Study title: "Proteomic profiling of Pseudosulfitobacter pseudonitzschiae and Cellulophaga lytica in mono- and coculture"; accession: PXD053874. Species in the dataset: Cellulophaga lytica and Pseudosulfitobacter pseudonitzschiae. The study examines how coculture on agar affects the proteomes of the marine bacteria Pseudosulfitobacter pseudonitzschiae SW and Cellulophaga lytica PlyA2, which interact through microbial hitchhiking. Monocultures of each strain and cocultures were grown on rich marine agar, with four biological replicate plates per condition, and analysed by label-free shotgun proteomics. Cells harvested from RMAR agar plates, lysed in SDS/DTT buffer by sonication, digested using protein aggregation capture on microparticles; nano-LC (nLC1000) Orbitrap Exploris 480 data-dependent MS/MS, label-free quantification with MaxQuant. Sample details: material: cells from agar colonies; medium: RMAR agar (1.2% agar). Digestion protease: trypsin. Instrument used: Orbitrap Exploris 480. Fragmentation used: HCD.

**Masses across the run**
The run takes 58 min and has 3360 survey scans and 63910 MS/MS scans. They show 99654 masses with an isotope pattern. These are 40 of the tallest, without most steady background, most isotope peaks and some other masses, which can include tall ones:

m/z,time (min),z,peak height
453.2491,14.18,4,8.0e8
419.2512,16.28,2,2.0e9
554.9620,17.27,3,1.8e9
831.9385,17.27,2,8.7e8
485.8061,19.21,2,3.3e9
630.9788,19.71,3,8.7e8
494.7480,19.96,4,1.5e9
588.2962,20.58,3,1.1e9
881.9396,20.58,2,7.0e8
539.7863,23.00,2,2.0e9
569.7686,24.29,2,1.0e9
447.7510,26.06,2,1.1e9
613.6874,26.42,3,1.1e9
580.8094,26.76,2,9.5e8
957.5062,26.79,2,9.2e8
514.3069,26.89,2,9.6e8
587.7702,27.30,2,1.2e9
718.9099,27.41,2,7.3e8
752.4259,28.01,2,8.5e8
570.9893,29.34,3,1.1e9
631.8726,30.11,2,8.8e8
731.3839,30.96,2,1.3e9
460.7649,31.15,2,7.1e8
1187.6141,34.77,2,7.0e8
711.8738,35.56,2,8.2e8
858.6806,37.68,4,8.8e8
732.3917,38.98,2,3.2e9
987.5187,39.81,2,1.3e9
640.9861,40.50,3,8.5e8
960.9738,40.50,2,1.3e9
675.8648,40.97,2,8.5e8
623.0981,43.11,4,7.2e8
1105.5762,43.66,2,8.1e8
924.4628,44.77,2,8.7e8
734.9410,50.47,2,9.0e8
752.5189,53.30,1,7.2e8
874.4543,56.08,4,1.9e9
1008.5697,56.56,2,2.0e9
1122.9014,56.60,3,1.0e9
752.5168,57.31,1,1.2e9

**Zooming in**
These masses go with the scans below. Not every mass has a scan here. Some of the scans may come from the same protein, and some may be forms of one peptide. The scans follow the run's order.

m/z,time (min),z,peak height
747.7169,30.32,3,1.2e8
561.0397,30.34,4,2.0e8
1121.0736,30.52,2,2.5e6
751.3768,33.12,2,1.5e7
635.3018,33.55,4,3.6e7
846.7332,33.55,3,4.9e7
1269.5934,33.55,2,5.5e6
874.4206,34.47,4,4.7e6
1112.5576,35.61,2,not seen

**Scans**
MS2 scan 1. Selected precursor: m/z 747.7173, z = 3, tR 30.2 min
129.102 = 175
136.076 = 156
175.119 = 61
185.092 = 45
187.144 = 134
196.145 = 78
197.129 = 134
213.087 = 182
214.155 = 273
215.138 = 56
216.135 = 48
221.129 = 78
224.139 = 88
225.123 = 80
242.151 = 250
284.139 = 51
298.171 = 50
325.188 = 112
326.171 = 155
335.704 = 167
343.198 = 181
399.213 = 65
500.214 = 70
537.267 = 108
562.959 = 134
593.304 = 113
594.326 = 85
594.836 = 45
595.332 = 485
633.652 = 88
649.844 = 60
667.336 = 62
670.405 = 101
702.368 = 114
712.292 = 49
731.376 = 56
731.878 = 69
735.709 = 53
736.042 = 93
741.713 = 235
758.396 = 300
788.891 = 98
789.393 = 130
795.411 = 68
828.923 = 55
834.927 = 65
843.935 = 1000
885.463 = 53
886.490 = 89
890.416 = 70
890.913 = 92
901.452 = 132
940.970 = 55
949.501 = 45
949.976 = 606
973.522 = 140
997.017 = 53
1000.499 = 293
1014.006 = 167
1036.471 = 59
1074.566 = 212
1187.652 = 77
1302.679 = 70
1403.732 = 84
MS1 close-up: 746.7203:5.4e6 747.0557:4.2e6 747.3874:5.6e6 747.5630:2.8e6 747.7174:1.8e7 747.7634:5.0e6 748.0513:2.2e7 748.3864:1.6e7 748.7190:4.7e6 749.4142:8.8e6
Ion assignments: 175.119 y1 +R | 399.213 y3 +HS | 595.332 y5 +PV | 298.171 y5++ | 758.396 y6 +Y | 886.490 y7 +K | 973.522 y8 +S | 1074.566 y9 +T | 1187.652 y10 +I | 594.326 y10++ | 1302.679 y11 +D | 1403.732 y12 +T | 702.368 y12++ | 795.411 y13++ +W | 843.935 y14++ +P | 901.452 y15++ +D | 949.976 y16++ +P | 633.652 y16+++ | 1000.499 y17++ +T | 667.336 y17+++ | 242.151 b2 +QL | 343.198 b3 +T | 834.927 y14-H2O++ | 940.970 y16-H2O++ | 224.139 b2-H2O | 225.123 b2-NH3 | 325.188 b3-H2O | 326.171 b3-NH3 | 537.267 b5-H2O | 1036.471 b9-H2O | 214.155 a2 | 741.713 precursor-H2O+++ | 185.092 internal PD-CO | 187.144 internal LT-CO | 197.129 internal PV | 213.087 internal PD | 215.138 internal LT | 216.135 internal SK | 284.139 internal PW | 500.214 internal DPWT | 712.292 internal PDPWTD | 136.076 imm. Y
Hits:
* QLTPDPWTDITSKYPVHSR - firm
From: Small ribosomal subunit protein bS1 (Celly_0178, F0RGI8)

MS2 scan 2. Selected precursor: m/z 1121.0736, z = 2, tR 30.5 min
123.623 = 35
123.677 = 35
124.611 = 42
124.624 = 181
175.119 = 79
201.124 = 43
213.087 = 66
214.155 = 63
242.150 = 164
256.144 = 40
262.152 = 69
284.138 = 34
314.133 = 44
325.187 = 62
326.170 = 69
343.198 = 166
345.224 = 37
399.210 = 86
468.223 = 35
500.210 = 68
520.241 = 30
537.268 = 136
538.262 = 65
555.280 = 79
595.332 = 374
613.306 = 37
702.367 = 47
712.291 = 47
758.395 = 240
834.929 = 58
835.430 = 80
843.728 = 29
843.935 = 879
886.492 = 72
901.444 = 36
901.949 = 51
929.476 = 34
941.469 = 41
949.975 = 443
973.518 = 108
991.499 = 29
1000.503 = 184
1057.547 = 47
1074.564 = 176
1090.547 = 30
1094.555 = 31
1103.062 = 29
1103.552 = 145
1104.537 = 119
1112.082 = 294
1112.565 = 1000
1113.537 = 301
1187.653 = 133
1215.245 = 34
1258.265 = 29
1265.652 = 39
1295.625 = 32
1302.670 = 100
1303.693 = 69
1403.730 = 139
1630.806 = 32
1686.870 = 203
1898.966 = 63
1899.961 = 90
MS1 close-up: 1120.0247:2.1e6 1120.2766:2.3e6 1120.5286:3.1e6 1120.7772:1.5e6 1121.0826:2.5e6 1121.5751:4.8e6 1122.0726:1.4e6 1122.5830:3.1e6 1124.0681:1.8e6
Same neutral mass as scan 1, in a different charge state and at about the same time. Shared peaks include that scan's y10, y11, y12, y12++, y14++, y15++, y16++ and y17++.
Ion assignments: 175.119 y1 +R | 262.152 y2 +S | 399.210 y3 +H | 595.332 y5 +PV | 758.395 y6 +Y | 886.492 y7 +K | 973.518 y8 +S | 1074.564 y9 +T | 1187.653 y10 +I | 1302.670 y11 +D | 1403.730 y12 +T | 702.367 y12++ | 1686.870 y14 +PW | 843.935 y14++ | 901.444 y15++ +D | 949.975 y16++ +P | 1000.503 y17++ +T | 242.150 b2 +QL | 343.198 b3 +T | 555.280 b5 +PD | 1057.547 y9-NH3 | 834.929 y14-H2O++ | 835.430 y14-NH3++ | 941.469 y16-NH3++ | 991.499 y17-H2O++ | 325.187 b3-H2O | 326.170 b3-NH3 | 537.268 b5-H2O | 214.155 a2 | 1112.565 precursor-NH3++ | 213.087 internal PD | 256.144 internal PW-CO | 284.138 internal PW | 314.133 internal TPD | 712.291 internal PDPWTD | 901.949 y15++ iso1
Hits:
* QLTPDPWTDITSKYPVHSR - firm
From: Small ribosomal subunit protein bS1 (Celly_0178, F0RGI8)

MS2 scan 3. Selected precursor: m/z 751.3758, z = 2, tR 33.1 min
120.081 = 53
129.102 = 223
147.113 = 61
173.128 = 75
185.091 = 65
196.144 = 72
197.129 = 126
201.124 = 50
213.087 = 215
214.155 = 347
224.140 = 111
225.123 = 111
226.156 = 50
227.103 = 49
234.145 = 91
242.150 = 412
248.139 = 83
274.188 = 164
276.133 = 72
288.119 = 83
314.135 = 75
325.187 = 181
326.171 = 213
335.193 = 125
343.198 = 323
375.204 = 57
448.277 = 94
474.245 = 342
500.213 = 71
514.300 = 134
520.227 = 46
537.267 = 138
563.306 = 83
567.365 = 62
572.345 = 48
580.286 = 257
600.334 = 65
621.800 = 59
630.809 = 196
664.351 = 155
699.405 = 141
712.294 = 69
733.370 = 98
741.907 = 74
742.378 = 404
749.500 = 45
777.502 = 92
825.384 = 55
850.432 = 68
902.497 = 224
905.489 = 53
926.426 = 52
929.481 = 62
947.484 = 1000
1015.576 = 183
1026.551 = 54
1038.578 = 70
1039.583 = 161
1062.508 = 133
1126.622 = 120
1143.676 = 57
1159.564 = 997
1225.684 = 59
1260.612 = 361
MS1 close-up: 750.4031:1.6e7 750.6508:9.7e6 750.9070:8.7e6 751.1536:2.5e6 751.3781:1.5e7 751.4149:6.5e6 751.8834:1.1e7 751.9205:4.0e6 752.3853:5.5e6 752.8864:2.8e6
Relative to scan 1, the neutral mass is about 739.39 Da lighter. Shared peaks include scan 1's b2 and b3. Shifted by that mass, divided by the ion's charge: scan 1's y12 to 664.351 (y6 here), y14++ to 474.245 (y8++ here), y16++ to 580.286 (y10++ here), y17++ to 630.809 (y11++ here).
Ion assignments: 147.113 y1 +K | 234.145 y2 +S | 335.193 y3 +T | 448.277 y4 +I | 563.306 y5 +D | 664.351 y6 +T | 850.432 y7 +W | 947.484 y8 +P | 474.245 y8++ | 1062.508 y9 +D | 1159.564 y10 +P | 580.286 y10++ | 1260.612 y11 +T | 630.809 y11++ | 242.150 b2 +QL | 343.198 b3 +T | 129.102 y1-H2O | 929.481 y8-H2O | 621.800 y11-H2O++ | 224.140 b2-H2O | 225.123 b2-NH3 | 325.187 b3-H2O | 326.171 b3-NH3 | 537.267 b5-H2O | 214.155 a2 | 742.378 precursor-H2O++ | 185.091 internal PD-CO | 213.087 internal PD | 314.135 internal TPD | 500.213 internal DPWT | 712.294 internal PDPWTD
Hits:
* QLTPDPWTDITSK - good
From: Small ribosomal subunit protein bS1 (Celly_0178, F0RGI8)
Further peaks fit a co-eluting peptide: TDAAKISEIIADVR, 2+, precursor 751.42. Ions: 274.188 y2 | 288.119 b3 | 600.334 b6 | 902.497 y8 | 1015.576 y9 | 1143.676 y10

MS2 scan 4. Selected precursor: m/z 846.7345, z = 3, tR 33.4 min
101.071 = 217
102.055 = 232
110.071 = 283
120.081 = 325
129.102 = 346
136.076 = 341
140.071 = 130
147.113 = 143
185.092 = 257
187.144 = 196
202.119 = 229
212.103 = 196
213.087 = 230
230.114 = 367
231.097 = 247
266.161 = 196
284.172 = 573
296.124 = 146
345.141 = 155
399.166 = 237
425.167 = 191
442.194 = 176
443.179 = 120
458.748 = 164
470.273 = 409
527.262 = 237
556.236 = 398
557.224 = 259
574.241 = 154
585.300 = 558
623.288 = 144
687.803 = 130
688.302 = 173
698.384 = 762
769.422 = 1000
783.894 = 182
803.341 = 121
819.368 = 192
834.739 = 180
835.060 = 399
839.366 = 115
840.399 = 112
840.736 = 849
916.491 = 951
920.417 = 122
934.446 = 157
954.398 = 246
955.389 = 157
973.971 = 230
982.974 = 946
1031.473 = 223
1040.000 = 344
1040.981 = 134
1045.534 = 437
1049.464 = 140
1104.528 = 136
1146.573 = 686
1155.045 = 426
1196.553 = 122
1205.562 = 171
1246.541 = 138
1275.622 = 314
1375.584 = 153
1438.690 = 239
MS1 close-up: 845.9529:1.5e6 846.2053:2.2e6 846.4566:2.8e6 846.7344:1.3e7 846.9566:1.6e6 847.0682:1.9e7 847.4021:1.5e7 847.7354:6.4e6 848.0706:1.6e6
Ion assignments: 147.113 y1 +K | 284.172 y2 +H | 470.273 y4 +SV | 585.300 y5 +D | 698.384 y6 +L | 769.422 y7 +A | 916.491 y8 +F | 458.748 y8++ | 1045.534 y9 +E | 1146.573 y10 +T | 1275.622 y11 +E | 1438.690 y12 +Y | 783.894 y13++ +K | 934.446 y15++ +WD | 982.974 y16++ +P | 1040.000 y17++ +N | 1104.528 y18++ +E | 1155.045 y19++ +T | 1205.562 y20++ +T | 230.114 b2 +QT | 574.241 b5 +TEN | 1196.553 b20++ | 129.102 y1-H2O | 266.161 y2-H2O | 973.971 y16-H2O++ | 1031.473 y17-NH3++ | 212.103 b2-H2O | 213.087 b2-NH3 | 442.194 b4-H2O | 443.179 b4-NH3 | 556.236 b5-H2O | 557.224 b5-NH3 | 839.366 b7-H2O | 954.398 b8-H2O | 955.389 b8-NH3 | 1246.541 b10-NH3 | 623.288 b10-H2O++ | 1375.584 b11-NH3 | 687.803 b11-H2O++ | 688.302 b11-NH3++ | 803.341 b13-NH3++ | 101.071 a1 | 202.119 a2 | 840.736 precursor-H2O+++ | 231.097 internal TE | 345.141 internal TEN | 399.166 internal PWD | 527.262 internal PWDK | 819.368 internal PWDKYE | 102.055 imm. E | 110.071 imm. H | 120.081 imm. F | 136.076 imm. Y
Hits:
* QTTENPWDKYETEFALDSVHK - firm
From: Small ribosomal subunit protein bS1 (Celly_0178, F0RGI8)

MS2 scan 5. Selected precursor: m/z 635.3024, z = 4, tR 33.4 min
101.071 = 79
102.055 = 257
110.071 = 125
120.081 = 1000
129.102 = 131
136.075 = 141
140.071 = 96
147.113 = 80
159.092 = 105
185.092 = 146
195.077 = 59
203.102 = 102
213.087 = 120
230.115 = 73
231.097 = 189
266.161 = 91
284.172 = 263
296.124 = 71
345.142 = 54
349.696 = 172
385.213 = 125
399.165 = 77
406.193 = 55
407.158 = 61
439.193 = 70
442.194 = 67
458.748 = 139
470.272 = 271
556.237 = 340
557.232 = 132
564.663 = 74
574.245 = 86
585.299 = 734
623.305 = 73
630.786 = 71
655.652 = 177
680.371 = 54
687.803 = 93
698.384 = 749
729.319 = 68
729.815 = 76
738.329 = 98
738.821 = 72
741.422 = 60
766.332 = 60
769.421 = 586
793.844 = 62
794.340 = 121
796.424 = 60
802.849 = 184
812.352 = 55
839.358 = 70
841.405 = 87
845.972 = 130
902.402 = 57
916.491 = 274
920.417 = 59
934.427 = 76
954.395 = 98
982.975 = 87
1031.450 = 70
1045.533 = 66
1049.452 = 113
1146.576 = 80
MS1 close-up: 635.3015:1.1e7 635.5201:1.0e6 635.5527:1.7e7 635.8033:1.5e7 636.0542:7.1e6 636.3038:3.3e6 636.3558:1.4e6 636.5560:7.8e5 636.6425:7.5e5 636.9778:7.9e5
Same neutral mass as scan 4, at another charge and at about the same time. Recurring here: scan 4's y5, y6, y7, y8, y8++, y9, y10 and y16++.
Ion assignments: 147.113 y1 +K | 284.172 y2 +H | 470.272 y4 +SV | 585.299 y5 +D | 698.384 y6 +L | 349.696 y6++ | 769.421 y7 +A | 385.213 y7++ | 916.491 y8 +F | 458.748 y8++ | 1045.533 y9 +E | 1146.576 y10 +T | 841.405 y14++ | 623.305 y15+++ +W | 982.975 y16++ +P | 655.652 y16+++ | 230.115 b2 +QT | 574.245 b5 +TEN | 129.102 y1-H2O | 266.161 y2-H2O | 680.371 y6-H2O | 213.087 b2-NH3 | 442.194 b4-H2O | 556.237 b5-H2O | 954.395 b8-H2O | 687.803 b11-H2O++ | 738.329 b12-H2O++ | 738.821 b12-NH3++ | 802.849 b13-H2O++ | 101.071 a1 | 185.092 internal TT-H2O | 203.102 internal TT | 231.097 internal TE | 345.142 internal TEN | 399.165 internal PWD | 439.193 internal DSVH | 102.055 imm. E | 110.071 imm. H | 120.081 imm. F | 136.075 imm. Y | 159.092 imm. W
Hits:
* QTTENPWDKYETEFALDSVHK - firm
From: Small ribosomal subunit protein bS1 (Celly_0178, F0RGI8)

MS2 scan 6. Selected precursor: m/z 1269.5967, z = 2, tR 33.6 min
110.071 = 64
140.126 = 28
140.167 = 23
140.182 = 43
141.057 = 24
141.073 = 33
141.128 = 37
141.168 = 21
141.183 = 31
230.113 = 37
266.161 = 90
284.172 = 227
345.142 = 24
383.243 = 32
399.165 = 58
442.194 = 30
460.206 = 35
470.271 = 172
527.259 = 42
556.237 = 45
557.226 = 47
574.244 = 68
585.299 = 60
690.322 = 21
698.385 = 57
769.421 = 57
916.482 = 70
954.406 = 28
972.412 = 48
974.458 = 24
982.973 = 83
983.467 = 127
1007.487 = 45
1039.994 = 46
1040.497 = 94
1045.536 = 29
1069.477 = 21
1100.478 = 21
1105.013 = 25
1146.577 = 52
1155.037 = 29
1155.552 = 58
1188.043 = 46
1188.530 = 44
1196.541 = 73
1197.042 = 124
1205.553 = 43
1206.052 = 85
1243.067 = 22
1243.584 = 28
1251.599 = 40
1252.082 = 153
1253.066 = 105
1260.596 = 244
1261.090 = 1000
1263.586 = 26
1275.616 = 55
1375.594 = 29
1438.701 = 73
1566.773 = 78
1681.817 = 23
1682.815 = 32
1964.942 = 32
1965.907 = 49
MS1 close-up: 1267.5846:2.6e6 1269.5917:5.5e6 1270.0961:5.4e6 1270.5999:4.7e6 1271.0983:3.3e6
The same neutral mass as scan 5, at another charge and at about the same time. Recurring here: scan 5's y4, y5, y6, y7, y8, y9, y10 and y16++.
Ion assignments: 284.172 y2 +HK | 383.243 y3 +V | 470.271 y4 +S | 585.299 y5 +D | 698.385 y6 +L | 769.421 y7 +A | 916.482 y8 +F | 1045.536 y9 +E | 1146.577 y10 +T | 1275.616 y11 +E | 1438.701 y12 +Y | 1566.773 y13 +K | 1681.817 y14 +D | 1964.942 y16 +PW | 982.973 y16++ | 1039.994 y17++ +N | 1155.037 y19++ +TE | 1205.553 y20++ +T | 230.113 b2 +QT | 460.206 b4 +TE | 574.244 b5 +N | 972.412 b8 +PWD | 1263.586 b10 +KY | 1196.541 b20++ | 266.161 y2-H2O | 974.458 y16-NH3++ | 1197.042 y20-NH3++ | 442.194 b4-H2O | 556.237 b5-H2O | 557.226 b5-NH3 | 954.406 b8-H2O | 1375.594 b11-NH3 | 1069.477 b18-H2O++ | 1188.043 b20-NH3++ | 1260.596 precursor-H2O++ | 1261.090 precursor-NH3++ | 345.142 internal TEN | 399.165 internal PWD | 527.259 internal PWDK | 690.322 internal PWDKY | 110.071 imm. H | 983.467 y16++ iso1 | 1040.497 y17++ iso1 | 1206.052 y20++ iso1 | 1682.815 y14 iso1
Hits:
* QTTENPWDKYETEFALDSVHK - firm
From: Small ribosomal subunit protein bS1 (Celly_0178, F0RGI8)

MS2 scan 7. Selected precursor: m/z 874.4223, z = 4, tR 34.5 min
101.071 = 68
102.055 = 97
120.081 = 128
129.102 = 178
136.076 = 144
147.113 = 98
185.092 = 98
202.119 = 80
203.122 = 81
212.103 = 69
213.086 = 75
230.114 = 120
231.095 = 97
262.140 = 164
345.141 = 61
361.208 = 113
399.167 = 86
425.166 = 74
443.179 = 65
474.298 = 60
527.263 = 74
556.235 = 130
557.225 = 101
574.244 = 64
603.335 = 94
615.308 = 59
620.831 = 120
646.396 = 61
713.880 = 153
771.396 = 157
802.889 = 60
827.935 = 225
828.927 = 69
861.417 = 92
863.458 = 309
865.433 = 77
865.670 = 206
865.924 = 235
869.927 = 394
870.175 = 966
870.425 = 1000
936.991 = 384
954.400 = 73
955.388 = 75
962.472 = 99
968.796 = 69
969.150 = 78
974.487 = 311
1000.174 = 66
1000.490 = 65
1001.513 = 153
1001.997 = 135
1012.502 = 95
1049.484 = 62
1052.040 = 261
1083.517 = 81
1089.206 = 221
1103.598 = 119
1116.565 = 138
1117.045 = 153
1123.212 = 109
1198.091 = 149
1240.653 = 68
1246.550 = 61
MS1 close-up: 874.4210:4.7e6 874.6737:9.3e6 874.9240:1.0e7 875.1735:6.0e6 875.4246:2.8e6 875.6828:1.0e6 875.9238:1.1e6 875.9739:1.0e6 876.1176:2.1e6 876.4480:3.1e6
Against scan 4, the neutral mass is about 956.48 Da heavier. Shared peaks include that scan's b2, b5 and y1. Moved by the same mass, divided by the ion's charge: scan 4's y2 to 1240.653 (y11 here), y8++ to 936.991 (y17++ here).
Ion assignments: 147.113 y1 +K | 262.140 y2 +D | 361.208 y3 +V | 474.298 y4 +I | 603.335 y5 +E | 1103.598 y10 | 1240.653 y11 +H | 620.831 y11++ | 713.880 y13++ +SV | 771.396 y14++ +D | 827.935 y15++ +L | 863.458 y16++ +A | 936.991 y17++ +F | 1001.513 y18++ +E | 1052.040 y19++ +T | 1116.565 y20++ +E | 1198.091 y21++ +Y | 974.487 y25+++ | 1012.502 y26+++ +N | 1089.206 y28+++ +TE | 230.114 b2 +QT | 574.244 b5 +TEN | 129.102 y1-H2O | 212.103 b2-H2O | 213.086 b2-NH3 | 443.179 b4-NH3 | 556.235 b5-H2O | 557.225 b5-NH3 | 954.400 b8-H2O | 955.388 b8-NH3 | 1246.550 b10-NH3 | 101.071 a1 | 202.119 a2 | 869.927 precursor-H2O++++ | 870.175 precursor-NH3++++ | 345.141 internal TEN | 399.167 internal PWD | 527.263 internal PWDK | 102.055 imm. E | 120.081 imm. F | 136.076 imm. Y | 870.425 precursor-NH3++++ iso1
Hits:
* QTTENPWDKYETEFALDSVHKGTVDEIVDK - firm
From: Small ribosomal subunit protein bS1 (Celly_0178, F0RGI8)

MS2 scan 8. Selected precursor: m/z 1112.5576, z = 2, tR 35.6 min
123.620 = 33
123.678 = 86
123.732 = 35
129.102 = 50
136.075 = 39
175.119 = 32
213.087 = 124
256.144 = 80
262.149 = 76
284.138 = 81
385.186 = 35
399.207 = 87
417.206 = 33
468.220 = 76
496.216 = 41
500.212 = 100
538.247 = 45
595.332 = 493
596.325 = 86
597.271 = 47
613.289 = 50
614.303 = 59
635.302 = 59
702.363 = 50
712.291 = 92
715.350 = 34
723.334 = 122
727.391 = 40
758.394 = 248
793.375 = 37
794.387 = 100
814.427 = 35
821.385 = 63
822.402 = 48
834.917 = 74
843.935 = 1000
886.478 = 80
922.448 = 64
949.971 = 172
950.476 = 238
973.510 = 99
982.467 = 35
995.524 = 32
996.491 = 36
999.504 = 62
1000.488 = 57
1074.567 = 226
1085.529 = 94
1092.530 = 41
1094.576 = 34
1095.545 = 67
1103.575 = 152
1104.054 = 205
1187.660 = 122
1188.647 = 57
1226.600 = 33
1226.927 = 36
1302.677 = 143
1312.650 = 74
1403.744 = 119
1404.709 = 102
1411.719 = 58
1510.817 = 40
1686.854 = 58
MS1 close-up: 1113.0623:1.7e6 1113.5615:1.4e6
Relative to scan 1, the neutral mass is about 17.03 Da lighter. Shared peaks include scan 1's y9, y10, y11, y12, y12++, y14++, y16++ and y17++.
Ion assignments: 175.119 y1 +R | 262.149 y2 +S | 399.207 y3 +H | 595.332 y5 +PV | 758.394 y6 +Y | 886.478 y7 +K | 973.510 y8 +S | 1074.567 y9 +T | 1187.660 y10 +I | 1302.677 y11 +D | 1403.744 y12 +T | 702.363 y12++ | 1686.854 y14 +PW | 843.935 y14++ | 949.971 y16++ +PD | 1000.488 y17++ +T | 538.247 b5 | 635.302 b6 +P | 821.385 b7 +W | 922.448 b8 +T | 834.917 y14-H2O++ | 1104.054 precursor-NH3++ | 213.087 internal PD | 256.144 internal PW-CO | 284.138 internal PW | 385.186 internal PWT | 496.216 internal PDPW | 500.212 internal DPWT | 712.291 internal PDPWTD | 136.075 imm. Y | 950.476 y16++ iso1
Hits:
* (pyro)-QLTPDPWTDITSKYPVHSR - firm
From: Small ribosomal subunit protein bS1 (Celly_0178, F0RGI8)

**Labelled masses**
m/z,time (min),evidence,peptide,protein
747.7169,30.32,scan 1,QLTPDPWTDITSKYPVHSR,Small ribosomal subunit protein bS1 (F0RGI8)
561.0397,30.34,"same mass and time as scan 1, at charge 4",QLTPDPWTDITSKYPVHSR,Small ribosomal subunit protein bS1 (F0RGI8)
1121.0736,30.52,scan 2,QLTPDPWTDITSKYPVHSR,Small ribosomal subunit protein bS1 (F0RGI8)
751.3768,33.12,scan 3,QLTPDPWTDITSK,Small ribosomal subunit protein bS1 (F0RGI8)
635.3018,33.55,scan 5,QTTENPWDKYETEFALDSVHK,Small ribosomal subunit protein bS1 (F0RGI8)
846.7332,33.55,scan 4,QTTENPWDKYETEFALDSVHK,Small ribosomal subunit protein bS1 (F0RGI8)
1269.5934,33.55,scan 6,QTTENPWDKYETEFALDSVHK,Small ribosomal subunit protein bS1 (F0RGI8)
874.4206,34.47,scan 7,QTTENPWDKYETEFALDSVHKGTVDEIVDK,Small ribosomal subunit protein bS1 (F0RGI8)
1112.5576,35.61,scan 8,(pyro)-QLTPDPWTDITSKYPVHSR,Small ribosomal subunit protein bS1 (F0RGI8)

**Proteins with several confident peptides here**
- Scans 1, 2, 3, 4, 5, 6, 7 and 8: 4 peptides of Small ribosomal subunit protein bS1 (Celly_0178, F0RGI8). These scans cover residues 393-411 and 480-509 of its 610 residues.